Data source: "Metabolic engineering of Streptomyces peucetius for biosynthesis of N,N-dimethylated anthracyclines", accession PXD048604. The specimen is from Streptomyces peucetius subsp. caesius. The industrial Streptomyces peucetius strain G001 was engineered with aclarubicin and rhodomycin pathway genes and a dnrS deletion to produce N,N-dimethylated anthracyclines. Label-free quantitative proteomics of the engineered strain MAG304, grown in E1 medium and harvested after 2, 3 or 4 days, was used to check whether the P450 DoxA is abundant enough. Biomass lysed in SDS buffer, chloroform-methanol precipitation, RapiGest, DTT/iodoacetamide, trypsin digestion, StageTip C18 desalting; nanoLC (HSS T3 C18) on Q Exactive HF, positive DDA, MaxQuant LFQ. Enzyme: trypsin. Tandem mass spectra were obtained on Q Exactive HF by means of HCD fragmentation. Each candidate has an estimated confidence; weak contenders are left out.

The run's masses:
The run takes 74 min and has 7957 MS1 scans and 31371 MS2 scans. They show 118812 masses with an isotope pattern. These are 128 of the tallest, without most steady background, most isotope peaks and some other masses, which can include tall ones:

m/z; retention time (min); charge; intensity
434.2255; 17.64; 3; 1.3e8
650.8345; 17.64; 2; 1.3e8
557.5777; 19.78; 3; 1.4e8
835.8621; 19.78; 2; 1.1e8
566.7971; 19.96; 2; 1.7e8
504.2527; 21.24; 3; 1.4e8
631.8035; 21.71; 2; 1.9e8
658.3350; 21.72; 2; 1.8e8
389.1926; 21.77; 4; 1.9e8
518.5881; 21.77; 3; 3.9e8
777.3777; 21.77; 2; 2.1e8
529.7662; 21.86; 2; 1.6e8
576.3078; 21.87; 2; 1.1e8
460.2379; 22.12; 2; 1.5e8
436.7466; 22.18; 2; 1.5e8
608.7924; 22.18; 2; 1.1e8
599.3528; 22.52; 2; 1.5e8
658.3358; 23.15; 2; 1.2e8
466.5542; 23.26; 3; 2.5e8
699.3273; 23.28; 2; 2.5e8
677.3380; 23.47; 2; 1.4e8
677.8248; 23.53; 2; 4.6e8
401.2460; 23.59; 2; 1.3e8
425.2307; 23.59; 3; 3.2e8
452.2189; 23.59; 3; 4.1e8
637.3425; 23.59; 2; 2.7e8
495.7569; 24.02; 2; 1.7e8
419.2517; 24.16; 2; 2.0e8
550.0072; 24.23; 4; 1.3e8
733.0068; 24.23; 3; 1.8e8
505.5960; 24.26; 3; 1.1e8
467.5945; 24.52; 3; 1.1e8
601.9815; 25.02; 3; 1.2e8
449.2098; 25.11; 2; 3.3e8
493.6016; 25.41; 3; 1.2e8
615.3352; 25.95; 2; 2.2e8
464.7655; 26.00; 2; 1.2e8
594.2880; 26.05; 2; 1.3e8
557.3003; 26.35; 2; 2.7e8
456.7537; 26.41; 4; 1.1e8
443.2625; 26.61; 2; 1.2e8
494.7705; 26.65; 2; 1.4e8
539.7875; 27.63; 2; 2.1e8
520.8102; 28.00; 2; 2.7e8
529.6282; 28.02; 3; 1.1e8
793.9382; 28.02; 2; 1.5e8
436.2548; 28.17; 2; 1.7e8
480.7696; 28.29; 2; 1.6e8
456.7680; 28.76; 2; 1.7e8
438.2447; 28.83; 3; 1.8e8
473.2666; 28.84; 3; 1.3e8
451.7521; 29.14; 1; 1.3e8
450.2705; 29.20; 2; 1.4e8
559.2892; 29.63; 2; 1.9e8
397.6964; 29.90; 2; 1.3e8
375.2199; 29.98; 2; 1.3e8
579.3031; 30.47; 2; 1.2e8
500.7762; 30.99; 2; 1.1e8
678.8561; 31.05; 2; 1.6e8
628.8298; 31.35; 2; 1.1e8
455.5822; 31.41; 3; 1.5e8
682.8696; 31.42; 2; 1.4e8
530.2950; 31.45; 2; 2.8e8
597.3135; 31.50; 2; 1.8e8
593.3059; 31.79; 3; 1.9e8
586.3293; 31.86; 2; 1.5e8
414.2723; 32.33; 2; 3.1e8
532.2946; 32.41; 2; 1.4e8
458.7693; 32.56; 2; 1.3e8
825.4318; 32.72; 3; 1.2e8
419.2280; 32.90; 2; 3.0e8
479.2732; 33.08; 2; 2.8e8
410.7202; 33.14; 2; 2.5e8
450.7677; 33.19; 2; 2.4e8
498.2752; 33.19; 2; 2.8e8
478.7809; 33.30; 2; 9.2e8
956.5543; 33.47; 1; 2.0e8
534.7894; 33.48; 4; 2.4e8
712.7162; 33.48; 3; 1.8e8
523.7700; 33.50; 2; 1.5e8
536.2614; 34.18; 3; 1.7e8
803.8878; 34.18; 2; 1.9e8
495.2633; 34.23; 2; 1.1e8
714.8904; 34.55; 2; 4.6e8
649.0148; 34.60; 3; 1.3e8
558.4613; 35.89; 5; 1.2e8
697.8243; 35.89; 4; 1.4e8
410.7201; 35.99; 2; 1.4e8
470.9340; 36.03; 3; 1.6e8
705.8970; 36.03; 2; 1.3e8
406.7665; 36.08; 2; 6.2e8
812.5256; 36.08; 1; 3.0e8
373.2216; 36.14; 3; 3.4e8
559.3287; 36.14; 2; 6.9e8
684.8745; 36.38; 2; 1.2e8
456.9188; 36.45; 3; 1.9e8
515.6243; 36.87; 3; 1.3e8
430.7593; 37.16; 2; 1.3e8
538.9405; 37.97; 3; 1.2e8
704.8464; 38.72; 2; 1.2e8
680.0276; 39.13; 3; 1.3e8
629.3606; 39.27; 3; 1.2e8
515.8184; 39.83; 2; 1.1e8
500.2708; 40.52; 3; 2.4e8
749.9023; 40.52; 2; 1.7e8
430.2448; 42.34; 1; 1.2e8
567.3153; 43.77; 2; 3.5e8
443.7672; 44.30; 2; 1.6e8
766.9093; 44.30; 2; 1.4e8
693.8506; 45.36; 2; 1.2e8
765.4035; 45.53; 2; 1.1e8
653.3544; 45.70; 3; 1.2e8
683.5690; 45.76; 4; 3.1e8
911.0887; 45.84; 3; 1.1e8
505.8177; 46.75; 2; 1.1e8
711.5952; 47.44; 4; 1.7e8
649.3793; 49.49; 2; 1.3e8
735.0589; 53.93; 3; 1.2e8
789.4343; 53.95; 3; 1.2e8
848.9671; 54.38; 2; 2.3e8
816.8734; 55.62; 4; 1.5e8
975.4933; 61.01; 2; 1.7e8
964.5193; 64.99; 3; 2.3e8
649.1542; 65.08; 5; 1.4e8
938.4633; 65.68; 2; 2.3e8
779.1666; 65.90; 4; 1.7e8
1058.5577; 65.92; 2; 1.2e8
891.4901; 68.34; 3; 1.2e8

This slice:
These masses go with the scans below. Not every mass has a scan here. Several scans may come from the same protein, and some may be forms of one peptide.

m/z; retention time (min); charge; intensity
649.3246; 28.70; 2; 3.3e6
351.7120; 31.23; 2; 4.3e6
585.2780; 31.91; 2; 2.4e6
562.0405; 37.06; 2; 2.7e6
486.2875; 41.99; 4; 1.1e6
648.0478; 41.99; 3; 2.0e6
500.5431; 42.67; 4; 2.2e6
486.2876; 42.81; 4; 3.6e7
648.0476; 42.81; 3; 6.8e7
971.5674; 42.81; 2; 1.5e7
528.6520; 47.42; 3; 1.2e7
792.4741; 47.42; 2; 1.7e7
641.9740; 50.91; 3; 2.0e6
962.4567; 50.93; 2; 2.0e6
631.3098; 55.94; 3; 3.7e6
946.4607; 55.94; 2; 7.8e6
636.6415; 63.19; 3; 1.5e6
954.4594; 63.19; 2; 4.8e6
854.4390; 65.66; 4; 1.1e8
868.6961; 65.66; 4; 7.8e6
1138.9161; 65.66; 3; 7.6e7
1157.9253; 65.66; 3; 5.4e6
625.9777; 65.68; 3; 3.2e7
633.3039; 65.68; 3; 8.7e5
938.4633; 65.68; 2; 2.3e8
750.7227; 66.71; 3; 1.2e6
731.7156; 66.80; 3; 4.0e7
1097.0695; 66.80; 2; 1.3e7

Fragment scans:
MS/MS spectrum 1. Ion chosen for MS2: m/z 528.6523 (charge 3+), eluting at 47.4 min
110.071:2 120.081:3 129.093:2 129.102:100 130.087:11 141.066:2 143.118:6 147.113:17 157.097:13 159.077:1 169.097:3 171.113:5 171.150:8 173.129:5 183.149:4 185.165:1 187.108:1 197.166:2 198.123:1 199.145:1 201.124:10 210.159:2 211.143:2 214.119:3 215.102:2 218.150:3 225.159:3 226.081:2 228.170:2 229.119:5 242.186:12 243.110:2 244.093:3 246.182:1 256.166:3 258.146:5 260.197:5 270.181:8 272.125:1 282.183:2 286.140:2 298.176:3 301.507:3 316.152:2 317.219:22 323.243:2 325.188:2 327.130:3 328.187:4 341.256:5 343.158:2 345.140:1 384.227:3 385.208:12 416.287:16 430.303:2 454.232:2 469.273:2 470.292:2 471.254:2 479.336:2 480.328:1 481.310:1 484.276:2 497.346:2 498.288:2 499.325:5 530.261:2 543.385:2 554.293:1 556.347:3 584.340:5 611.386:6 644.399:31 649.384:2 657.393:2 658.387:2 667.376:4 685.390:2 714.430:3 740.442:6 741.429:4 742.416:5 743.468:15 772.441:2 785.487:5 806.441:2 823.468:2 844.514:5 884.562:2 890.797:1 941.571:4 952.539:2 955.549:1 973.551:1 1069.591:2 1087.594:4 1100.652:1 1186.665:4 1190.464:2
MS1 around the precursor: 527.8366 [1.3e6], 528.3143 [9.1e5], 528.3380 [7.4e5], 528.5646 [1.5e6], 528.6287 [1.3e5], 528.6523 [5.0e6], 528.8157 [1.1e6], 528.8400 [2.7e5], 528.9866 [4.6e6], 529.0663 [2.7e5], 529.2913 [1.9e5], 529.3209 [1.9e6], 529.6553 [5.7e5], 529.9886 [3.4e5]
Suggested sequence: GVLKVNETVDIVGIK (0.99)
Protein: Elongation factor Tu (tuf, A0ABY6ICY7)
Interpreted peaks: 147.11 -> y1, 260.20 -> y2, 317.22 -> y3, 416.29 -> y4, 644.40 -> y6, 743.47 -> y7, 844.51 -> y8, 973.55 -> y9, 1087.59 -> y10, 1186.67 -> y11, 714.43 -> y13^2, 157.10 -> b2, 270.18 -> b3, 497.35 -> b5, 611.39 -> b6, 130.09 -> y1-NH3, 955.55 -> y9-H2O, 1069.59 -> y10-H2O, 479.34 -> b5-H2O, 823.47 -> b8-H2O, 129.10 -> a2, 242.19 -> a3, 143.12 -> GI-CO internal, 171.11 -> GI internal, 173.13 -> TV-CO internal, 187.11 -> VD-CO internal, 201.12 -> TV internal, 214.12 -> VN internal, 215.10 -> VD internal, 226.08 -> NE-H2O internal, 228.17 -> KV internal, 229.12 -> DI internal, 244.09 -> NE internal, 316.15 -> TVD internal, 327.13 -> NET-H2O internal, 328.19 -> VDI internal, 341.26 -> VLK internal, 345.14 -> NET internal, 385.21 -> DIVG internal, 471.25 -> KVNE internal

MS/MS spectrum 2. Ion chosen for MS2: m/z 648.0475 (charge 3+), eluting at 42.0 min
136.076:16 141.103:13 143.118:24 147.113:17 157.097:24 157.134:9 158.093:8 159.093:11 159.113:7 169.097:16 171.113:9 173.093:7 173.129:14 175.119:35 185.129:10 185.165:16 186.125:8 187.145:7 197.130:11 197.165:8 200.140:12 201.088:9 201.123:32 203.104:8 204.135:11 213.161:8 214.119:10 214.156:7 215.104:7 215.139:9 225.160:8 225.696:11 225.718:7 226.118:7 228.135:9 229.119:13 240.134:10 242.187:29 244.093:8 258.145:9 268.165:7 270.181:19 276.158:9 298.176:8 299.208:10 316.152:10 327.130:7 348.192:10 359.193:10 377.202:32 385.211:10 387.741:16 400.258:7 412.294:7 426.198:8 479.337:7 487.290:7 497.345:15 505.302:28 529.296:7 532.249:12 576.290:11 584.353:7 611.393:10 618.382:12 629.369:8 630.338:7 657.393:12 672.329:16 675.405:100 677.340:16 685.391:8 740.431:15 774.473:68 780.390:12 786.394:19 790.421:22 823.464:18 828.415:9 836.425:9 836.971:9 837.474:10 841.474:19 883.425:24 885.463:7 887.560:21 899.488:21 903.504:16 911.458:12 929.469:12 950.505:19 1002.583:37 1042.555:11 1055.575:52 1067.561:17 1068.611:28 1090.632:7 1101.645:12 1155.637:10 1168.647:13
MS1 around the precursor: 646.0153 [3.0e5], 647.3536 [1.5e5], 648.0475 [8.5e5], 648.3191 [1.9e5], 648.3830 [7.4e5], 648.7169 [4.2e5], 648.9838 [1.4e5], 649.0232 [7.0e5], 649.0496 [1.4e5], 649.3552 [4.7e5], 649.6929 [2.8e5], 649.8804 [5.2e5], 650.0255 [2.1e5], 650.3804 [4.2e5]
Compared with scan 1, this peptide measures about 358.19 Da heavier. The peaks in common include scan 1's b2, b3, b5, b6 and y1. Shifted by that mass: scan 1's y2 to 618.38 (y5 here), y3 to 675.41 (y6 here), y4 to 774.47 (y7 here), y6 to 1002.58 (y9 here), y7 to 1101.65 (y10 here).
Suggested sequence: GVLKVNETVDIVGIKTEK (0.99)
Protein: Elongation factor Tu (tuf, A0ABY6ICY7)
Interpreted peaks: 147.11 -> y1, 276.16 -> y2, 377.20 -> y3, 505.30 -> y4, 618.38 -> y5, 675.41 -> y6, 774.47 -> y7, 387.74 -> y7^2, 887.56 -> y8, 1002.58 -> y9, 1101.65 -> y10, 836.97 -> y15^2, 157.10 -> b2, 270.18 -> b3, 497.35 -> b5, 611.39 -> b6, 740.43 -> b7, 841.47 -> b8, 1055.58 -> b10, 1168.65 -> b11, 258.15 -> y2-H2O, 359.19 -> y3-H2O, 487.29 -> y4-H2O, 657.39 -> y6-H2O, 479.34 -> b5-H2O, 823.46 -> b8-H2O, 242.19 -> a3, 143.12 -> GI-CO internal, 171.11 -> GI internal, 173.13 -> TV-CO internal, 185.17 -> VL-CO internal, 186.13 -> VN-CO internal, 201.12 -> TV internal, 213.16 -> VL internal, 214.12 -> VN internal, 215.10 -> VD internal, 229.12 -> DI internal, 244.09 -> NE internal, 299.21 -> GIK internal, 316.15 -> TVD internal, 385.21 -> DIVG internal, 400.26 -> GIKT internal, 837.47 -> y15^2 13C
Likely also present: VRETGEVGTLLITHYTR, charge 3, m/z 649.02; its peaks: 175.12 -> y1, 576.29 -> y4, 672.33 -> b6, 677.34 -> y5, 790.42 -> y6, 903.50 -> y7, 929.47 -> b9, 1042.56 -> b10, 1155.64 -> b11

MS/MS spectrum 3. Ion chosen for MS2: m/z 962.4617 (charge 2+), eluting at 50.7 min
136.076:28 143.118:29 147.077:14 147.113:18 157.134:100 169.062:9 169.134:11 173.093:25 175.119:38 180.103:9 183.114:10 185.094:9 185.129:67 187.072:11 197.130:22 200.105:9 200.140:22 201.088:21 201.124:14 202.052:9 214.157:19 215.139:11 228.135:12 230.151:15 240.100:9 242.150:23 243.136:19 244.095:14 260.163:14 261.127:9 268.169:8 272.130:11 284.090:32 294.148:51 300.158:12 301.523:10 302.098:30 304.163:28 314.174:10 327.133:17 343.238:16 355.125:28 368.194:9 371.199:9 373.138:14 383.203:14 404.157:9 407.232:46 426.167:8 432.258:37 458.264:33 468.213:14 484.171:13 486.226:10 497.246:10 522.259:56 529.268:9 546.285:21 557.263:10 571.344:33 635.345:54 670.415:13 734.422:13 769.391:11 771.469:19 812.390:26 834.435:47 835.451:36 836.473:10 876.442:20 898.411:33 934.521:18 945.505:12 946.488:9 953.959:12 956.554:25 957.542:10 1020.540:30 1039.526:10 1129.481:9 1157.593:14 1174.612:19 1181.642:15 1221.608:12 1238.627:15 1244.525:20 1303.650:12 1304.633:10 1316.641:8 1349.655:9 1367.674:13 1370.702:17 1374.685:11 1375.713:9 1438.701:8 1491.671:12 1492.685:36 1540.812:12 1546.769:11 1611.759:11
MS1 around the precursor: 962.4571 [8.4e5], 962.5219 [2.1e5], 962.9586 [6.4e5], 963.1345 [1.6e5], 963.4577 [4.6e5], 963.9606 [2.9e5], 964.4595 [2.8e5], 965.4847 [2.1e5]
Suggested sequence: ALEGDAEW[Dioxidation]GQTVLDLM[Oxidation]K (0.90)
Protein: Elongation factor Tu (tuf, A0ABY6ICY7)
Interpreted peaks: 147.11 -> y1, 294.15 -> y2, 407.23 -> y3, 522.26 -> y4, 635.35 -> y5, 734.42 -> y6, 835.45 -> y7, 1020.54 -> y9, 1238.63 -> y10, 1367.67 -> y11, 1438.70 -> y12, 185.13 -> b2, 314.17 -> b3, 371.20 -> b4, 486.23 -> b5, 557.26 -> b6, 230.15 -> y2-CH4SO, 343.24 -> y3-CH4SO, 458.26 -> y4-CH4SO, 670.42 -> y6-CH4SO, 771.47 -> y7-CH4SO, 945.51 -> y8-H2O, 946.49 -> y8-NH3, 1174.61 -> y10-CH4SO, 1221.61 -> y10-NH3, 1349.66 -> y11-H2O, 468.21 -> b5-H2O, 157.13 -> a2, 529.27 -> a6, 953.96 -> precursor-NH3^2, 244.10 -> GDA internal, 284.09 -> EGD-H2O internal, 300.16 -> LEG internal, 302.10 -> EGD internal, 373.14 -> EGDA internal, 404.16 -> W[Dioxidation]GQ internal

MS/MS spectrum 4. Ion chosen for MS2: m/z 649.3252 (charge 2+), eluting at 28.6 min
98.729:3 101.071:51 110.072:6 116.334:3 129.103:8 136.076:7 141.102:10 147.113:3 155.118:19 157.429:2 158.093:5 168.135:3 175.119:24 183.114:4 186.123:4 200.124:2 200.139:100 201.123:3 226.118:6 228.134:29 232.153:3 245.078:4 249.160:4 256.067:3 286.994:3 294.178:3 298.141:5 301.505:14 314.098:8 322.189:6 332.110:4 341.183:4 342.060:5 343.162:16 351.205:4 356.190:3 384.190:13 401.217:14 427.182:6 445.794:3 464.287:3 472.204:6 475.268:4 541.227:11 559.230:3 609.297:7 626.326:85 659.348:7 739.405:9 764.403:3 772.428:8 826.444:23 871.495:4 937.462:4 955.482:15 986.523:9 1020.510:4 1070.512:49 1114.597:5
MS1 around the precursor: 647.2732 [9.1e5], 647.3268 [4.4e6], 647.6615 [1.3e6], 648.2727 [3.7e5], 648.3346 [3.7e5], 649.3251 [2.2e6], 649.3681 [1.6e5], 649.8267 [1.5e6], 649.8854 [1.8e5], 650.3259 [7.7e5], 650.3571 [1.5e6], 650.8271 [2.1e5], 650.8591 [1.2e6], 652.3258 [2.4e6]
Suggested sequence: [Carbamidomethyl]-AVDESIPQPER (0.70); something unlisted (0.30)
Protein: Elongation factor Tu (tuf, A0ABY6ICY7), if the peptide is right
Interpreted peaks: 175.12 -> y1, 401.22 -> y3, 626.33 -> y5, 739.41 -> y6, 826.44 -> y7, 955.48 -> y8, 1070.51 -> y9, 228.13 -> b2, 343.16 -> b3, 472.20 -> b4, 158.09 -> y1-NH3, 384.19 -> y3-NH3, 609.30 -> y5-NH3, 541.23 -> b5-H2O, 101.07 -> a1, 200.14 -> a2, 183.11 -> SI-H2O internal, 201.12 -> SI internal, 226.12 -> PQ internal, 245.08 -> DE internal, 314.10 -> DES-H2O internal, 332.11 -> DES internal

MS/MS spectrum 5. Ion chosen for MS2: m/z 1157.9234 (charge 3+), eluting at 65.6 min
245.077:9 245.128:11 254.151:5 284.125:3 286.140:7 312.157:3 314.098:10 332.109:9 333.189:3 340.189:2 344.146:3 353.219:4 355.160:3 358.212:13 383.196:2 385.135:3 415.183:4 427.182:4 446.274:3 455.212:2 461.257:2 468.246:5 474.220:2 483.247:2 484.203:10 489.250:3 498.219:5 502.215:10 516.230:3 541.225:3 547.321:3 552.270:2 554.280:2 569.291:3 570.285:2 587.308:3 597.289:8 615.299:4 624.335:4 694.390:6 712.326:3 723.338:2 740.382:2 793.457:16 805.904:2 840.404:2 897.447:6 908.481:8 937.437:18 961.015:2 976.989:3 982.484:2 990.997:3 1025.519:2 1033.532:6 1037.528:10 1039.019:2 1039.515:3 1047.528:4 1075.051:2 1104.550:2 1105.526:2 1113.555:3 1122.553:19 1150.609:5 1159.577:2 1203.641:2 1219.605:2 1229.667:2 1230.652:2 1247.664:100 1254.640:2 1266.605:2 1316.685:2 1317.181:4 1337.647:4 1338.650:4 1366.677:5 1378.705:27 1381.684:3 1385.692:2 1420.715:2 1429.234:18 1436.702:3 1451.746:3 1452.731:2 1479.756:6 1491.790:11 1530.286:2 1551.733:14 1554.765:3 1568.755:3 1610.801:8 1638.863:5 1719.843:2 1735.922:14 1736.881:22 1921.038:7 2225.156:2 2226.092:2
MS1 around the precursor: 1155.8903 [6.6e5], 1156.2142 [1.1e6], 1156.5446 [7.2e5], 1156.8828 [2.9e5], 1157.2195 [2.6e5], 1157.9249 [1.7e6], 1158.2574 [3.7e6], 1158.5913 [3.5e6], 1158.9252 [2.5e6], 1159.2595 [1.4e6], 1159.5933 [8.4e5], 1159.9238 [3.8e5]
Suggested sequence: AVDESIPQPERDVDK[Carbamidomethyl]PFLMPIEDVFTITGR (0.90)
Protein: Elongation factor Tu (tuf, A0ABY6ICY7)
Interpreted peaks: 333.19 -> y3, 446.27 -> y4, 547.32 -> y5, 694.39 -> y6, 793.46 -> y7, 908.48 -> y8, 1037.53 -> y9, 1150.61 -> y10, 1247.66 -> y11, 624.34 -> y11^2, 1378.71 -> y12, 1491.79 -> y13, 1638.86 -> y14, 1735.92 -> y15, 1921.04 -> y16, 961.02 -> y16^2, 1203.64 -> y20^2, 1316.69 -> y22^2, 1429.23 -> y24^2, 286.14 -> b3, 415.18 -> b4, 502.22 -> b5, 615.30 -> b6, 840.40 -> b8, 1337.65 -> b12, 1436.70 -> b13, 1551.73 -> b14, 991.00 -> b17^2, 1047.53 -> b18^2, 1420.72 -> y24-NH3^2, 484.20 -> b5-H2O, 597.29 -> b6-H2O, 982.48 -> b17-NH3^2, 1039.02 -> b18-NH3^2, 474.22 -> a5, 587.31 -> a6, 245.08 -> DE internal, 245.13 -> PF internal, 314.10 -> DES-H2O internal, 332.11 -> DES internal, 340.19 -> PIE internal, 344.15 -> VDE internal, 355.16 -> QPE internal, 358.21 -> PFL internal, 455.21 -> PIED internal, 489.25 -> PFLM internal, 554.28 -> PIEDV internal, 712.33 -> PERDVD internal, 1039.52 -> b18-NH3^2 13C, 1317.18 -> y22^2 13C, 1338.65 -> b12 13C

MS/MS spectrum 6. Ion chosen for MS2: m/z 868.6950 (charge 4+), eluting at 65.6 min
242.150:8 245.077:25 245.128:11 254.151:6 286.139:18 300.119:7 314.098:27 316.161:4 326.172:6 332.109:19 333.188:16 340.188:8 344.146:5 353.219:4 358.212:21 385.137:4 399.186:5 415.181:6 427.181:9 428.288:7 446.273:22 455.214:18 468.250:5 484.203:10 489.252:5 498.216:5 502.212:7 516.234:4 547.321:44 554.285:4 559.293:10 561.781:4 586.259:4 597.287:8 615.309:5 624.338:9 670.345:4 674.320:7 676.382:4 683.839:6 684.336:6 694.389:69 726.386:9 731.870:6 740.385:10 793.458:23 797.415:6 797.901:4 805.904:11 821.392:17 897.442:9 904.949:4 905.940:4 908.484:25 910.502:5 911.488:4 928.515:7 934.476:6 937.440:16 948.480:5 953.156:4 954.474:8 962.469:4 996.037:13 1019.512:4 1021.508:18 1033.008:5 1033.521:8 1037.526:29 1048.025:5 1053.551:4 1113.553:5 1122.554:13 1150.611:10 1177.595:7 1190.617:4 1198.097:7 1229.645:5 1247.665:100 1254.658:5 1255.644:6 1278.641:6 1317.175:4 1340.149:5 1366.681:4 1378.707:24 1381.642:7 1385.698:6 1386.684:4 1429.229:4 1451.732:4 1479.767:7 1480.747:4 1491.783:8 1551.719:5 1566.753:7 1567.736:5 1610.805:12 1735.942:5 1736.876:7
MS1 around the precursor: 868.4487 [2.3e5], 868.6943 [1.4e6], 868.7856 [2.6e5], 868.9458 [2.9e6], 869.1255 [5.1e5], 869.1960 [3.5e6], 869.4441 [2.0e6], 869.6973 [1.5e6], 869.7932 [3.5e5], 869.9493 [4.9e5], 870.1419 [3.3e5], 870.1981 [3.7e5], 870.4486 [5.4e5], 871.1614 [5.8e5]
The same neutral mass as scan 5, at another charge and at about the same time. Recurring here: scan 5's y8, y9, y10, y11, y11^2, y12, y13 and y24^2.
Suggested sequence: AVDESIPQPERDVDK[Carbamidomethyl]PFLMPIEDVFTITGR (0.55); something unlisted (0.45)
Protein: Elongation factor Tu (tuf, A0ABY6ICY7), if the peptide is right
Interpreted peaks: 333.19 -> y3, 446.27 -> y4, 547.32 -> y5, 694.39 -> y6, 793.46 -> y7, 908.48 -> y8, 1037.53 -> y9, 1150.61 -> y10, 1247.67 -> y11, 624.34 -> y11^2, 1378.71 -> y12, 1491.78 -> y13, 1429.23 -> y24^2, 953.16 -> y24^3, 797.42 -> y27^4, 286.14 -> b3, 415.18 -> b4, 502.21 -> b5, 1551.72 -> b14, 1340.15 -> b23^2, 316.16 -> y3-NH3, 676.38 -> y6-H2O, 1019.51 -> y9-H2O, 1229.65 -> y11-H2O, 484.20 -> b5-H2O, 597.29 -> b6-H2O, 245.08 -> DE internal, 245.13 -> PF internal, 314.10 -> DES-H2O internal, 332.11 -> DES internal, 340.19 -> PIE internal, 344.15 -> VDE internal, 358.21 -> PFL internal, 455.21 -> PIED internal, 489.25 -> PFLM internal, 554.29 -> PIEDV internal

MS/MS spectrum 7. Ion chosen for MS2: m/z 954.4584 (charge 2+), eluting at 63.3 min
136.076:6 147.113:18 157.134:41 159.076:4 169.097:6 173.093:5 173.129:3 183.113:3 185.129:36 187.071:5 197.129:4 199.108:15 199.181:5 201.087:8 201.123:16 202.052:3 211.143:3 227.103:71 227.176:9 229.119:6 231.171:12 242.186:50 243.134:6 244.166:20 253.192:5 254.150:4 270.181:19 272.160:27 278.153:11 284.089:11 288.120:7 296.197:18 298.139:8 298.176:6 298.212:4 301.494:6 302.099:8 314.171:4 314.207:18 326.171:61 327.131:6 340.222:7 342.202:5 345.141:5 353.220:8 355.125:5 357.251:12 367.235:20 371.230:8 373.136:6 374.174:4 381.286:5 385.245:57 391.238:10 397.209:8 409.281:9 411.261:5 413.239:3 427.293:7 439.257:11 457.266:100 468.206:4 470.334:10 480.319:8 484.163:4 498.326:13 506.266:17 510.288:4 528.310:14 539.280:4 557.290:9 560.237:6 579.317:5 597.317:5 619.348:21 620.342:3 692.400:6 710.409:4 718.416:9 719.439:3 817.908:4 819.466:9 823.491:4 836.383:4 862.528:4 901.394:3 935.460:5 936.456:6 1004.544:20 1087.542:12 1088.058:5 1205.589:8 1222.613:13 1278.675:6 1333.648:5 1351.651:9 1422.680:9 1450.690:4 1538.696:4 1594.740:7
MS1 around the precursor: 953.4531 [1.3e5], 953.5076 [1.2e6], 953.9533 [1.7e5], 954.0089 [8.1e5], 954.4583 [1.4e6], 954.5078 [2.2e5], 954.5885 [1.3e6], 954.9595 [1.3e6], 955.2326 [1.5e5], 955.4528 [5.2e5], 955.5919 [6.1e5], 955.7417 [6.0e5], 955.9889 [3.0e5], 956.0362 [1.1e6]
Compared with scan 3, the neutral mass is about 16.01 Da lighter. Recurring here: that scan's b2, b3 and y1. Moved by the same mass: scan 3's y4 to 506.27, y5 to 619.35, y6 to 718.42, y9 to 1004.54, y10 to 1222.61.
Suggested sequence: ALEGDAEW[Dioxidation]GQTVLDLMK (0.90)
Protein: Elongation factor Tu (tuf, A0ABY6ICY7)
Interpreted peaks: 147.11 -> y1, 278.15 -> y2, 391.24 -> y3, 506.27 -> y4, 619.35 -> y5, 718.42 -> y6, 819.47 -> y7, 1004.54 -> y9, 1222.61 -> y10, 1351.65 -> y11, 1594.74 -> y14, 185.13 -> b2, 314.17 -> b3, 1205.59 -> y10-NH3, 1333.65 -> y11-H2O, 468.21 -> b5-H2O, 157.13 -> a2, 284.09 -> EGD-H2O internal, 296.20 -> TVL-H2O internal, 302.10 -> EGD internal, 314.21 -> TVL internal, 342.20 -> LDL internal, 373.14 -> EGDA internal

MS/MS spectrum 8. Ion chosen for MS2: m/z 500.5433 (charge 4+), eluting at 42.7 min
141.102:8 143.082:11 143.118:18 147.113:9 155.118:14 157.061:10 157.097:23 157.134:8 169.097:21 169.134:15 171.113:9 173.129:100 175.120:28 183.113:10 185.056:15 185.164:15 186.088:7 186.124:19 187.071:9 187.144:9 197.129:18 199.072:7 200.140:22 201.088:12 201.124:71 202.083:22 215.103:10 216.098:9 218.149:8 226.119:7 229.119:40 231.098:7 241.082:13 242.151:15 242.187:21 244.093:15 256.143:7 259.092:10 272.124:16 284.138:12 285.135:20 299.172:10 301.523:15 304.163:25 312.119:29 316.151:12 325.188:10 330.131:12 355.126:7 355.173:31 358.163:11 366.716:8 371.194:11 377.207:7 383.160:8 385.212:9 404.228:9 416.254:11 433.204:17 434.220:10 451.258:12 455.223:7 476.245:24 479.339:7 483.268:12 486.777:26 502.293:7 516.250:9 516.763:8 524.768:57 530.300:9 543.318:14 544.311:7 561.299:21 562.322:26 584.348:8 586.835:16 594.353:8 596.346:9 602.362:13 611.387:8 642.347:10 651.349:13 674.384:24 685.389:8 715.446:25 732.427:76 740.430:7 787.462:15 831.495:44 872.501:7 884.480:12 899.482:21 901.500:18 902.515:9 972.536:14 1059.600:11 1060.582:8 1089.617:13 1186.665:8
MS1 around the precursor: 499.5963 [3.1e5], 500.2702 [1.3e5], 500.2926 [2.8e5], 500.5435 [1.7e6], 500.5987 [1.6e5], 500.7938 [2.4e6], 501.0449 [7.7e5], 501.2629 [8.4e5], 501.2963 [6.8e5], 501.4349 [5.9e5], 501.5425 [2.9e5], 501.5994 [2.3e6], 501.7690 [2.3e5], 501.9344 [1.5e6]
Suggested sequence: GVLKVNETVDIVGIK[Carbamidomethyl]TEK (0.50); GVLKVNETVDIVGIKTE[Carbamidomethyl]K (0.20); something unlisted (0.30)
Same sequence; the site is what is uncertain.
Protein: Elongation factor Tu (tuf, A0ABY6ICY7), if the peptide is right
Interpreted peaks for the leading candidate: 147.11 -> y1, 377.21 -> y3, 562.32 -> y4, 732.43 -> y6, 366.72 -> y6^2, 831.50 -> y7, 416.25 -> y7^2, 1059.60 -> y9, 530.30 -> y9^2, 157.10 -> b2, 611.39 -> b6, 740.43 -> b7, 544.31 -> y4-H2O, 479.34 -> b5-H2O, 594.35 -> b6-NH3, 242.19 -> a3

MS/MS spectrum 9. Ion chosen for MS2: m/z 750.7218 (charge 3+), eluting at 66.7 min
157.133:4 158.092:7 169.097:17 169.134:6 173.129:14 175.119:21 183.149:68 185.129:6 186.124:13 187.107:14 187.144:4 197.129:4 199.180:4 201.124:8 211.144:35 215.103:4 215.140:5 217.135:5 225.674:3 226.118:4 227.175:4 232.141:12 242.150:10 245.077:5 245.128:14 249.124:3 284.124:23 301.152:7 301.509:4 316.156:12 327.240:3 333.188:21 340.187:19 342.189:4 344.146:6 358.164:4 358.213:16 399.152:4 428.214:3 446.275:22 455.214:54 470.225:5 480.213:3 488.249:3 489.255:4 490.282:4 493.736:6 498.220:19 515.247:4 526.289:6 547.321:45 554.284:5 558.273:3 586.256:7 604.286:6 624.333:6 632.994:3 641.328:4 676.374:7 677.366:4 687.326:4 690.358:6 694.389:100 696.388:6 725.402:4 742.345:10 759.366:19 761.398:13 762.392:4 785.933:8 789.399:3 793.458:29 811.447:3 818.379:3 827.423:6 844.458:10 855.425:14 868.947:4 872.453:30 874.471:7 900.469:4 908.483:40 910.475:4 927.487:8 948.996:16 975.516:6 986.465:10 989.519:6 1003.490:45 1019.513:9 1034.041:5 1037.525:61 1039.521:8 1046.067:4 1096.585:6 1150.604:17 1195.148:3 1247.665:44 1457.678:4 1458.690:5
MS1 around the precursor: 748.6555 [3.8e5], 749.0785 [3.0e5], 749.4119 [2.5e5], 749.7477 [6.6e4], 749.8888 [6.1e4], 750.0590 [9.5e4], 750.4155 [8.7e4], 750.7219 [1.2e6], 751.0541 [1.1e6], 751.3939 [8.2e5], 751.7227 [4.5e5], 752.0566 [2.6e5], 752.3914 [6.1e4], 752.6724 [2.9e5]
Compared with scan 5, this peptide measures about 1221.60 Da lighter. The peaks in common include that scan's y5, y6, y7, y8, y9, y10, y11 and y11^2. Shifted by that mass: that scan's b13 to 215.10 (b2 here).
Suggested sequence: DVDK[Carbamidomethyl]PFLMPIEDVFTITGR (0.55); DVD[Carbamidomethyl]KPFLMPIEDVFTITGR (0.10); [Carbamidomethyl]-DVDKPFLMPIEDVFTITGR (0.10); something unlisted (0.25)
Same sequence; the site is what is uncertain.
Protein: Elongation factor Tu (tuf, A0ABY6ICY7), if the peptide is right
Interpreted peaks for the leading candidate: 175.12 -> y1, 232.14 -> y2, 333.19 -> y3, 446.28 -> y4, 547.32 -> y5, 694.39 -> y6, 793.46 -> y7, 908.48 -> y8, 1037.53 -> y9, 1150.60 -> y10, 1247.67 -> y11, 624.33 -> y11^2, 215.10 -> b2, 515.25 -> b4, 759.37 -> b6, 872.45 -> b7, 1003.49 -> b8, 158.09 -> y1-NH3, 676.37 -> y6-H2O, 677.37 -> y6-NH3, 1019.51 -> y9-H2O, 498.22 -> b4-NH3, 249.12 -> b4-H2O^2, 742.35 -> b6-NH3, 855.43 -> b7-NH3, 428.21 -> b7-NH3^2, 986.47 -> b8-NH3, 493.74 -> b8-NH3^2, 187.11 -> a2, 844.46 -> a7, 183.15 -> PI-CO internal, 187.14 -> TI-CO internal, 197.13 -> TI-H2O internal, 211.14 -> PI internal, 215.14 -> TI internal, 217.14 -> PF-CO internal, 245.08 -> ED internal, 245.13 -> PF internal, 301.15 -> DK[Carbamidomethyl] internal, 340.19 -> PIE internal, 344.15 -> EDV internal, 358.16 -> IED internal, 358.21 -> PFL internal, 455.21 -> PIED internal, 489.26 -> PFLM internal, 554.28 -> PIEDV internal

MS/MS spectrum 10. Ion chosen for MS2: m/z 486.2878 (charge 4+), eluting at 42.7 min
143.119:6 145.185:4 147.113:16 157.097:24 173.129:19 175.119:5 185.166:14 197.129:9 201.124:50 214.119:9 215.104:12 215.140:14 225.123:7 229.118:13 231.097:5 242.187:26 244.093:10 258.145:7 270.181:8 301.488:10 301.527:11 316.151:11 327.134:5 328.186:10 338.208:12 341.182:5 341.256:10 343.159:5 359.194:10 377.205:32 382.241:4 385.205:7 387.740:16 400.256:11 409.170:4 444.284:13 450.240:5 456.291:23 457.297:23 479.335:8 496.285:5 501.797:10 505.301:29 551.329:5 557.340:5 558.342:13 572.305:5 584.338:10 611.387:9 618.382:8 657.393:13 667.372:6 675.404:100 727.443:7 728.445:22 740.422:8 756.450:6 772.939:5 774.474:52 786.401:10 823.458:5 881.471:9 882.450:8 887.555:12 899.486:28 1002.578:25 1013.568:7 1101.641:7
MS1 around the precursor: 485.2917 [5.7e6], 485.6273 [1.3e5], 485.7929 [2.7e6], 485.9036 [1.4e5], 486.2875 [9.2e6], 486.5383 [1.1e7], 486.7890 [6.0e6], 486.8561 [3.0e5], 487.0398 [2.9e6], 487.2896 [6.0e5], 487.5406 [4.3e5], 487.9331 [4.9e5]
The same neutral mass as scan 2, in a different charge state. The peaks in common include scan 2's y4, y5, y6, y7, y7^2, y8, y9 and y10.
Suggested sequence: GVLKVNETVDIVGIKTEK (0.99)
Protein: Elongation factor Tu (tuf, A0ABY6ICY7)
Interpreted peaks: 147.11 -> y1, 377.21 -> y3, 505.30 -> y4, 618.38 -> y5, 675.40 -> y6, 338.21 -> y6^2, 774.47 -> y7, 387.74 -> y7^2, 887.56 -> y8, 444.28 -> y8^2, 1002.58 -> y9, 501.80 -> y9^2, 1101.64 -> y10, 551.33 -> y10^2, 772.94 -> y14^2, 157.10 -> b2, 270.18 -> b3, 611.39 -> b6, 740.42 -> b7, 258.15 -> y2-H2O, 359.19 -> y3-H2O, 657.39 -> y6-H2O, 756.45 -> y7-H2O, 479.34 -> b5-H2O, 823.46 -> b8-H2O, 242.19 -> a3, 173.13 -> TV-CO internal, 201.12 -> TV internal, 214.12 -> VN internal, 215.10 -> VD internal, 229.12 -> DI internal, 231.10 -> ET internal, 244.09 -> NE internal, 316.15 -> TVD internal, 328.19 -> VDI internal, 341.26 -> VLK internal, 343.16 -> VNE internal, 385.21 -> DIVG internal, 400.26 -> GIKT internal

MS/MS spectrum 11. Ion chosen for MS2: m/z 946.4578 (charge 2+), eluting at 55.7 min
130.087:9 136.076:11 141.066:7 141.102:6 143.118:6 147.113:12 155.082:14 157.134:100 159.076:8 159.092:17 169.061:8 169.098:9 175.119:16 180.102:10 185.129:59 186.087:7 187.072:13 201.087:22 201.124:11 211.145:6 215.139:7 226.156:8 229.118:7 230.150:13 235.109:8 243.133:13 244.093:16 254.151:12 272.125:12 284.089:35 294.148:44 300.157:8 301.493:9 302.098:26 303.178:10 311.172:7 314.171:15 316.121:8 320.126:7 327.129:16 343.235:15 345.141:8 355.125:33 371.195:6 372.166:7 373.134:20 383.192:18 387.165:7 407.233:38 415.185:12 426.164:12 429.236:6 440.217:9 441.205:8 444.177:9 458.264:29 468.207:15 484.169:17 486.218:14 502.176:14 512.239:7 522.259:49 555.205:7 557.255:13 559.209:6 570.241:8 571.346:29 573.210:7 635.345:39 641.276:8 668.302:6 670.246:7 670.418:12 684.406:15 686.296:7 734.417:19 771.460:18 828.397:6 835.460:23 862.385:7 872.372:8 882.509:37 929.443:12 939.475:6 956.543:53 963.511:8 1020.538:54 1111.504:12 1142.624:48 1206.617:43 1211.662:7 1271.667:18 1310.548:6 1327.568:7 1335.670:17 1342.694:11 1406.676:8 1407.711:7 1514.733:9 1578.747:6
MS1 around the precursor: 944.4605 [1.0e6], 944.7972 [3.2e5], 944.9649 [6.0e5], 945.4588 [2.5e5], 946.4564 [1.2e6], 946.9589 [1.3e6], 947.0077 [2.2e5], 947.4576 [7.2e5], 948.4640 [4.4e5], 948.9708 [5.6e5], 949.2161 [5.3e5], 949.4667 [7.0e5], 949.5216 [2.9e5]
Against scan 3, this peptide measures about 32.01 Da lighter. Recurring here: that scan's y1, y2, y3, y4, y5, y6, y7 and y9. Shifted by that mass: scan 3's y10 to 1206.62, y11 to 1335.67.
Suggested sequence: ALEGDAEWGQTVLDLM[Oxidation]K (0.99)
Protein: Elongation factor Tu (tuf, A0ABY6ICY7)
Interpreted peaks: 147.11 -> y1, 294.15 -> y2, 407.23 -> y3, 522.26 -> y4, 635.35 -> y5, 734.42 -> y6, 835.46 -> y7, 963.51 -> y8, 1020.54 -> y9, 1206.62 -> y10, 1335.67 -> y11, 1578.75 -> y14, 185.13 -> b2, 314.17 -> b3, 371.20 -> b4, 486.22 -> b5, 557.26 -> b6, 686.30 -> b7, 872.37 -> b8, 130.09 -> y1-NH3, 230.15 -> y2-CH4SO, 343.24 -> y3-CH4SO, 458.26 -> y4-CH4SO, 571.35 -> y5-CH4SO, 670.42 -> y6-CH4SO, 771.46 -> y7-CH4SO, 956.54 -> y9-CH4SO, 1142.62 -> y10-CH4SO, 1271.67 -> y11-CH4SO, 1342.69 -> y12-CH4SO, 468.21 -> b5-H2O, 157.13 -> a2, 244.09 -> GDA internal, 284.09 -> EGD-H2O internal, 300.16 -> LEG internal, 302.10 -> EGD internal, 372.17 -> WGQ internal, 373.13 -> EGDA internal, 387.17 -> AEW internal, 415.19 -> LEGD internal, 429.24 -> TVLD internal, 159.09 -> imm(W)

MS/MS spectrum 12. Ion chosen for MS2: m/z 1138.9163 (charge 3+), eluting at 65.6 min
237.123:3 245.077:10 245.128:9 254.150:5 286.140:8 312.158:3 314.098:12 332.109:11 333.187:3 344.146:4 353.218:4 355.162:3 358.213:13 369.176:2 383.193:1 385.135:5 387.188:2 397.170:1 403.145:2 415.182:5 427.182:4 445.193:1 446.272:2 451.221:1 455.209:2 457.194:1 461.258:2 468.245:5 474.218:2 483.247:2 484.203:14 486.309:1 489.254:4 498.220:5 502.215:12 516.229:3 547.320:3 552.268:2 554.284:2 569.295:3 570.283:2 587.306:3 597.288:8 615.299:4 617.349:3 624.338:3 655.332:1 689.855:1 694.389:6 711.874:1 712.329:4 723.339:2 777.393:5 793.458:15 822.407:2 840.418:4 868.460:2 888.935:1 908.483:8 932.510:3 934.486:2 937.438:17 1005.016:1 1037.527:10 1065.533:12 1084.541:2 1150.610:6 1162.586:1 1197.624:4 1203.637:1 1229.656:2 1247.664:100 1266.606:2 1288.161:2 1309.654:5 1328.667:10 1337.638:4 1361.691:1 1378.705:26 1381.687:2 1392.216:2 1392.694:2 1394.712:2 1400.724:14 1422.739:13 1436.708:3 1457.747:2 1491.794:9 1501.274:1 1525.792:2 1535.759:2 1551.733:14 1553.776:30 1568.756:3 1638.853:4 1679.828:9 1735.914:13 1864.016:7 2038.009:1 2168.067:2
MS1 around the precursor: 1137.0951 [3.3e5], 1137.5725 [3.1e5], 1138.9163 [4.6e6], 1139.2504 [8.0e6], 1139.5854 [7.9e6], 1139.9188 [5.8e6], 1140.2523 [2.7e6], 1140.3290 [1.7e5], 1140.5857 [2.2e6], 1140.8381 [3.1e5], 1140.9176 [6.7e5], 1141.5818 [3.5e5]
Compared with scan 5, this peptide measures about 57.02 Da lighter. Shared peaks include that scan's y9, y10, y11, y11^2, y12, y13, y14 and y15. Shifted by that mass, divided by the ion's charge: scan 5's y16 to 1864.02, y16^2 to 932.51, y22^2 to 1288.16, y24^2 to 1400.72.
Suggested sequence: AVDESIPQPERDVDKPFLMPIEDVFTITGR (0.99)
Protein: Elongation factor Tu (tuf, A0ABY6ICY7)
Interpreted peaks: 333.19 -> y3, 446.27 -> y4, 547.32 -> y5, 694.39 -> y6, 793.46 -> y7, 908.48 -> y8, 1037.53 -> y9, 1150.61 -> y10, 1247.66 -> y11, 624.34 -> y11^2, 1378.71 -> y12, 689.86 -> y12^2, 1491.79 -> y13, 1638.85 -> y14, 1735.91 -> y15, 868.46 -> y15^2, 1864.02 -> y16, 932.51 -> y16^2, 1288.16 -> y22^2, 1400.72 -> y24^2, 286.14 -> b3, 415.18 -> b4, 502.22 -> b5, 615.30 -> b6, 840.42 -> b8, 1337.64 -> b12, 1436.71 -> b13, 1551.73 -> b14, 1679.83 -> b15, 888.94 -> b16^2, 2168.07 -> b19, 1084.54 -> b19^2, 1229.66 -> y11-H2O, 1361.69 -> y12-NH3, 1392.22 -> y24-NH3^2, 397.17 -> b4-H2O, 484.20 -> b5-H2O, 597.29 -> b6-H2O, 822.41 -> b8-H2O, 387.19 -> a4, 474.22 -> a5, 587.31 -> a6, 245.08 -> DE internal, 245.13 -> PF internal, 314.10 -> DES-H2O internal, 332.11 -> DES internal, 344.15 -> VDE internal, 355.16 -> QPE internal, 358.21 -> PFL internal, 445.19 -> DESI internal, 486.31 -> KPFL internal, 489.25 -> PFLM internal, 554.28 -> PIEDV internal, 712.33 -> PERDVD internal, 723.34 -> PQPERD internal

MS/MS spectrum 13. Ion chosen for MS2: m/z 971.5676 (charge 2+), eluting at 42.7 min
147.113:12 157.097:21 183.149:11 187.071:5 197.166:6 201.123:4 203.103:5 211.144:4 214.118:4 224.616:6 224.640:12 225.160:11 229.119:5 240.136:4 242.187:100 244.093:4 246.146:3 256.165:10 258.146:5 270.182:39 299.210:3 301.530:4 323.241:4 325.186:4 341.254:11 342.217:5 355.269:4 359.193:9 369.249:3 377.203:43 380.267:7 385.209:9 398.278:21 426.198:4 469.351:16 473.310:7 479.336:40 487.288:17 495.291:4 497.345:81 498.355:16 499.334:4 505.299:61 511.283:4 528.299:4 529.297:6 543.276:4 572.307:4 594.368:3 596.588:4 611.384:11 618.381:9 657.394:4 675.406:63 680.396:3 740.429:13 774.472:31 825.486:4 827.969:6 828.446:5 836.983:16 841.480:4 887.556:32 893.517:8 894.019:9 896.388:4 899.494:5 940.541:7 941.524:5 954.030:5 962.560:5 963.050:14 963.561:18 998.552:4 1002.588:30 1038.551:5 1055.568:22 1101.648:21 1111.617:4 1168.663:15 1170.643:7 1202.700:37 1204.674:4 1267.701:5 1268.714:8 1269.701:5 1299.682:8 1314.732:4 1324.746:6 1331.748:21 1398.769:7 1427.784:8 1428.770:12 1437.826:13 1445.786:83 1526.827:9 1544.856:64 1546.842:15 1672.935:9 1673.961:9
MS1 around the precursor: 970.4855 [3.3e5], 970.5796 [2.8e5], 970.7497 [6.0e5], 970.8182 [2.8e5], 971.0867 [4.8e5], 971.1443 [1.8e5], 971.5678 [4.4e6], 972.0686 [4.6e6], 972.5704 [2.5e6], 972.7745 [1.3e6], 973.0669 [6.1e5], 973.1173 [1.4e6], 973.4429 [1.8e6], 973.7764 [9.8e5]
Same neutral mass as scan 2, in a different charge state. Recurring here: that scan's y4, y5, y6, y7, y8, y9, y10 and y15^2.
Suggested sequence: GVLKVNETVDIVGIKTEK (0.99)
Protein: Elongation factor Tu (tuf, A0ABY6ICY7)
Interpreted peaks: 147.11 -> y1, 377.20 -> y3, 505.30 -> y4, 618.38 -> y5, 675.41 -> y6, 774.47 -> y7, 887.56 -> y8, 1002.59 -> y9, 1101.65 -> y10, 1202.70 -> y11, 1331.75 -> y12, 1445.79 -> y13, 1544.86 -> y14, 1672.94 -> y15, 836.98 -> y15^2, 893.52 -> y16^2, 157.10 -> b2, 270.18 -> b3, 398.28 -> b4, 497.35 -> b5, 611.38 -> b6, 740.43 -> b7, 841.48 -> b8, 940.54 -> b9, 1055.57 -> b10, 528.30 -> b10^2, 1168.66 -> b11, 1324.75 -> b13, 1437.83 -> b14, 258.15 -> y2-H2O, 359.19 -> y3-H2O, 487.29 -> y4-H2O, 657.39 -> y6-H2O, 1314.73 -> y12-NH3, 1427.78 -> y13-H2O, 1428.77 -> y13-NH3, 1526.83 -> y14-H2O, 827.97 -> y15-H2O^2, 380.27 -> b4-H2O, 479.34 -> b5-H2O, 594.37 -> b6-NH3, 1038.55 -> b10-NH3, 825.49 -> b16-NH3^2, 242.19 -> a3, 469.35 -> a5, 962.56 -> precursor-H2O^2, 963.05 -> precursor-NH3^2, 201.12 -> TV internal, 214.12 -> VN internal, 229.12 -> DI internal, 244.09 -> NE internal, 299.21 -> GIK internal, 341.25 -> VLK internal, 342.22 -> KVN internal, 385.21 -> DIVG internal, 894.02 -> y16^2 13C

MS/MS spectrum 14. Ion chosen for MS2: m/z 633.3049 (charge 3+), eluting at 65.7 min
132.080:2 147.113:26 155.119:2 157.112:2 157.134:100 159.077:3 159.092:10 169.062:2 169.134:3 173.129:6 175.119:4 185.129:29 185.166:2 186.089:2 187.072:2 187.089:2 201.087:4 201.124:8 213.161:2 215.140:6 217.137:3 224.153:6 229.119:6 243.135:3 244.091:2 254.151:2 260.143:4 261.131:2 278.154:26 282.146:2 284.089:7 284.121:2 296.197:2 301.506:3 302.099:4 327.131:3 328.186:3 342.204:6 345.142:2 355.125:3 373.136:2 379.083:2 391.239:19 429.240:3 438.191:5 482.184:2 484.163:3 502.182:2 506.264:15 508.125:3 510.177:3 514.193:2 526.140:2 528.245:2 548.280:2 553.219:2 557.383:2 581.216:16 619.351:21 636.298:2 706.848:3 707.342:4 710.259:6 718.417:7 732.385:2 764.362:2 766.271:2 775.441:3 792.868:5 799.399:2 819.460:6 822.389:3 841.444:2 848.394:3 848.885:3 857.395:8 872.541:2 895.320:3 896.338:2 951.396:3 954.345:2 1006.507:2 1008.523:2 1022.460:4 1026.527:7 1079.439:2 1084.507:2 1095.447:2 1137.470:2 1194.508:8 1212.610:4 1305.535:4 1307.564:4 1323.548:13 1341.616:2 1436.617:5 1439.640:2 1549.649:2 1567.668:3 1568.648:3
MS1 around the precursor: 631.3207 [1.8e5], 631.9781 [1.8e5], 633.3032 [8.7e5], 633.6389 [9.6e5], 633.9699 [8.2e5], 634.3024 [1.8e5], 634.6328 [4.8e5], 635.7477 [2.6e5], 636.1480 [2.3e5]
Suggested sequence: none found

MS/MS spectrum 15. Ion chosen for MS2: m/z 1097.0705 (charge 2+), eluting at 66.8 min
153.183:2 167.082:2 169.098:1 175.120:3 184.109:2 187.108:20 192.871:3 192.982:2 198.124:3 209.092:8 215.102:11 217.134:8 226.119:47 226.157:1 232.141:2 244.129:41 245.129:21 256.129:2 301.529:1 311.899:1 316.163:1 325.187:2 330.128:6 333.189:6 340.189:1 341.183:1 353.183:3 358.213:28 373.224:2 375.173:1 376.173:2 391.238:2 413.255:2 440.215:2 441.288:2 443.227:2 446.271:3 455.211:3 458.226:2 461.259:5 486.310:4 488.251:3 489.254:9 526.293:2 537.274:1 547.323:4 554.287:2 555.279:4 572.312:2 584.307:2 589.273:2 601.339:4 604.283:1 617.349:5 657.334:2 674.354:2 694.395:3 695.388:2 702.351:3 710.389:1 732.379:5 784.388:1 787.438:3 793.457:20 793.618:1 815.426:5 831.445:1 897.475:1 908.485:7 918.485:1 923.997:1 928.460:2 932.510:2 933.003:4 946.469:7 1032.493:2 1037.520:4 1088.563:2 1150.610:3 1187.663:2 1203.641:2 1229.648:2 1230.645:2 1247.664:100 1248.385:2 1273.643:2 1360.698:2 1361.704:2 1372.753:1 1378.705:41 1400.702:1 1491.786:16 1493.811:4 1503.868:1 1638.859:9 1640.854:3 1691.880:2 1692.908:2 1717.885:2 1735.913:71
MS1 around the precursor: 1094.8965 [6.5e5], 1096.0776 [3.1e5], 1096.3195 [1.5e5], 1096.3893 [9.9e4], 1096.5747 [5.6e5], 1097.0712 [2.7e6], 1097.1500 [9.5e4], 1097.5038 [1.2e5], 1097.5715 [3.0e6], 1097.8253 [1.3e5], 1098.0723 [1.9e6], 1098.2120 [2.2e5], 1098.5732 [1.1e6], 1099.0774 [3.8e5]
Relative to scan 12, the neutral mass is about 1221.60 Da lighter. Shared peaks include that scan's y9, y10, y11, y12, y13, y14, y15 and y16^2. Moved by the same mass: scan 12's b13 to 215.10 (b2 here), b14 to 330.13 (b3 here), b15 to 458.23 (b4 here), b19 to 946.47 (b8 here).
Suggested sequence: DVDKPFLMPIEDVFTITGR (0.99)
Protein: Elongation factor Tu (tuf, A0ABY6ICY7)
Interpreted peaks: 175.12 -> y1, 232.14 -> y2, 333.19 -> y3, 446.27 -> y4, 547.32 -> y5, 694.40 -> y6, 793.46 -> y7, 908.49 -> y8, 1037.52 -> y9, 1150.61 -> y10, 1247.66 -> y11, 1378.71 -> y12, 1491.79 -> y13, 1638.86 -> y14, 1735.91 -> y15, 932.51 -> y16^2, 215.10 -> b2, 330.13 -> b3, 458.23 -> b4, 555.28 -> b5, 702.35 -> b6, 815.43 -> b7, 946.47 -> b8, 1400.70 -> b12, 316.16 -> y3-NH3, 1229.65 -> y11-H2O, 1230.65 -> y11-NH3, 1360.70 -> y12-H2O, 1717.89 -> y15-H2O, 924.00 -> y16-NH3^2, 440.22 -> b4-H2O, 537.27 -> b5-H2O, 928.46 -> b8-H2O, 187.11 -> a2, 674.35 -> a6, 787.44 -> a7, 1088.56 -> precursor-NH3^2, 217.13 -> PF-CO internal, 226.16 -> KP internal, 244.13 -> DK internal, 245.13 -> PF internal, 340.19 -> PIE internal, 341.18 -> DKP internal, 358.21 -> PFL internal, 373.22 -> KPF internal, 486.31 -> KPFL internal, 488.25 -> DKPF internal, 489.25 -> PFLM internal, 554.29 -> PIEDV internal, 1361.70 -> y12-H2O 13C

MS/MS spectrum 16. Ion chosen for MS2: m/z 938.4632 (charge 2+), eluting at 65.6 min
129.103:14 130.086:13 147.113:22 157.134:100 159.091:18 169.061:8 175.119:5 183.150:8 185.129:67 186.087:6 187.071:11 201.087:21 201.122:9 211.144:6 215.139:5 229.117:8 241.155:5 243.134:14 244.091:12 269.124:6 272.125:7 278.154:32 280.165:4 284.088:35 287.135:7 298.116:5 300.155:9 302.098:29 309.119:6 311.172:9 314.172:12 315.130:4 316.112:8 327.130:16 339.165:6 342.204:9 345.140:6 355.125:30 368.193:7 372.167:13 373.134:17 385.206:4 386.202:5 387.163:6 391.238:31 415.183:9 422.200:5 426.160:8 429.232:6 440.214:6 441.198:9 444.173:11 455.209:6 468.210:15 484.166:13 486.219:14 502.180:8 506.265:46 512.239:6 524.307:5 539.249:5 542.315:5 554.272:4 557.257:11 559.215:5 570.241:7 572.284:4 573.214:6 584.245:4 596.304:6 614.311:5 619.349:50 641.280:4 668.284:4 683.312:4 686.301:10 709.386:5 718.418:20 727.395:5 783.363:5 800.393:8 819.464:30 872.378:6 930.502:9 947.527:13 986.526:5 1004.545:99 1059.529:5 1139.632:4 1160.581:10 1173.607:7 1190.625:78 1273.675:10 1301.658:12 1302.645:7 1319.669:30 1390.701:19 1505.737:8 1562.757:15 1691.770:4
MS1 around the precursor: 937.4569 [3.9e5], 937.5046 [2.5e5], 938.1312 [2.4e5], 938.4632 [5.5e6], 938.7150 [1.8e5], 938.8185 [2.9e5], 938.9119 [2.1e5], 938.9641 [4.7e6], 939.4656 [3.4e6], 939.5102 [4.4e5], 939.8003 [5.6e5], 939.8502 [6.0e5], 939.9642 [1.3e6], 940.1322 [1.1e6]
Relative to scan 11, the neutral mass is about 15.99 Da lighter. The peaks in common include scan 11's b2, b3, b5, b6, b7, b8 and y1. Shifted by that mass: that scan's y2 to 278.15, y3 to 391.24, y4 to 506.27, y5 to 619.35, y6 to 718.42.
Suggested sequence: ALEGDAEWGQTVLDLMK (0.99)
Protein: Elongation factor Tu (tuf, A0ABY6ICY7)
Interpreted peaks: 147.11 -> y1, 278.15 -> y2, 391.24 -> y3, 506.27 -> y4, 619.35 -> y5, 718.42 -> y6, 819.46 -> y7, 947.53 -> y8, 1004.55 -> y9, 1190.63 -> y10, 1319.67 -> y11, 1390.70 -> y12, 1505.74 -> y13, 1562.76 -> y14, 185.13 -> b2, 314.17 -> b3, 486.22 -> b5, 557.26 -> b6, 686.30 -> b7, 872.38 -> b8, 129.10 -> y1-H2O, 130.09 -> y1-NH3, 930.50 -> y8-NH3, 986.53 -> y9-H2O, 1173.61 -> y10-NH3, 1301.66 -> y11-H2O, 1302.65 -> y11-NH3, 468.21 -> b5-H2O, 539.25 -> b6-H2O, 668.28 -> b7-H2O, 157.13 -> a2, 169.06 -> EG-H2O internal, 186.09 -> GQ internal, 187.07 -> EG internal, 201.09 -> AE internal, 201.12 -> TV internal, 215.14 -> LE-CO internal, 229.12 -> LD internal, 243.13 -> LE internal, 244.09 -> GDA internal, 269.12 -> GQT-H2O internal, 284.09 -> EGD-H2O internal, 287.14 -> GQT internal, 300.16 -> LEG internal, 302.10 -> EGD internal, 316.11 -> DAE internal, 342.20 -> LDL internal, 372.17 -> WGQ internal, 373.13 -> EGDA internal, 386.20 -> GQTV internal, 387.16 -> AEW internal, 415.18 -> LEGD internal, 429.23 -> TVLD internal, 159.09 -> imm(W)

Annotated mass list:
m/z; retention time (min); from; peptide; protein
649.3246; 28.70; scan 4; [Carbamidomethyl]-AVDESIPQPER (uncertain); tuf, if the peptide is right
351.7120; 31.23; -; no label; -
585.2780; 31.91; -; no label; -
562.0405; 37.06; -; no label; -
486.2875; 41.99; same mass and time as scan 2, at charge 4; GVLKVNETVDIVGIKTEK; tuf
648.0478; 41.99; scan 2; GVLKVNETVDIVGIKTEK; tuf
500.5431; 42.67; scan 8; GVLKVNETVDIVGIK[Carbamidomethyl]TEK (only a guess); tuf, if the peptide is right
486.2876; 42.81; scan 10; GVLKVNETVDIVGIKTEK; tuf
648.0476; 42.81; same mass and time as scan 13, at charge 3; GVLKVNETVDIVGIKTEK; tuf
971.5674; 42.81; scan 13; GVLKVNETVDIVGIKTEK; tuf
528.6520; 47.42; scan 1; GVLKVNETVDIVGIK; tuf
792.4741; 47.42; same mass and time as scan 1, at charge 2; GVLKVNETVDIVGIK; tuf
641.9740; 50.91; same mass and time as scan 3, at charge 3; ALEGDAEW[Dioxidation]GQTVLDLM[Oxidation]K; tuf
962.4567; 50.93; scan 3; ALEGDAEW[Dioxidation]GQTVLDLM[Oxidation]K; tuf
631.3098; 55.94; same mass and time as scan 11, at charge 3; ALEGDAEWGQTVLDLM[Oxidation]K; tuf
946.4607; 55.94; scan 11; ALEGDAEWGQTVLDLM[Oxidation]K; tuf
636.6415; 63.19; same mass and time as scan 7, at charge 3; ALEGDAEW[Dioxidation]GQTVLDLMK; tuf
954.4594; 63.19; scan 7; ALEGDAEW[Dioxidation]GQTVLDLMK; tuf
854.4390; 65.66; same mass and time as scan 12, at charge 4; AVDESIPQPERDVDKPFLMPIEDVFTITGR; tuf
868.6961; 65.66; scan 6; AVDESIPQPERDVDK[Carbamidomethyl]PFLMPIEDVFTITGR (uncertain); tuf, if the peptide is right
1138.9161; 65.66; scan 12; AVDESIPQPERDVDKPFLMPIEDVFTITGR; tuf
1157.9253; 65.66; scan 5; AVDESIPQPERDVDK[Carbamidomethyl]PFLMPIEDVFTITGR; tuf
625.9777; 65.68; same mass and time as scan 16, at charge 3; ALEGDAEWGQTVLDLMK; tuf
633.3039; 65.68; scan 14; no label; -
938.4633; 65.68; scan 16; ALEGDAEWGQTVLDLMK; tuf
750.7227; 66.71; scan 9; DVDK[Carbamidomethyl]PFLMPIEDVFTITGR (uncertain); tuf, if the peptide is right
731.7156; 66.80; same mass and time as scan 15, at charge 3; DVDKPFLMPIEDVFTITGR; tuf
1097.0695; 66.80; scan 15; DVDKPFLMPIEDVFTITGR; tuf

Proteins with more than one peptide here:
- Scans 1, 2, 3, 5, 7, 10, 11, 12, 13, 15 and 16: 5 peptides of Elongation factor Tu (tuf, A0ABY6ICY7). These scans cover residues 180-226 and 237-254 of its 397 residues. Scans 4, 6, 8 and 9 may belong here too.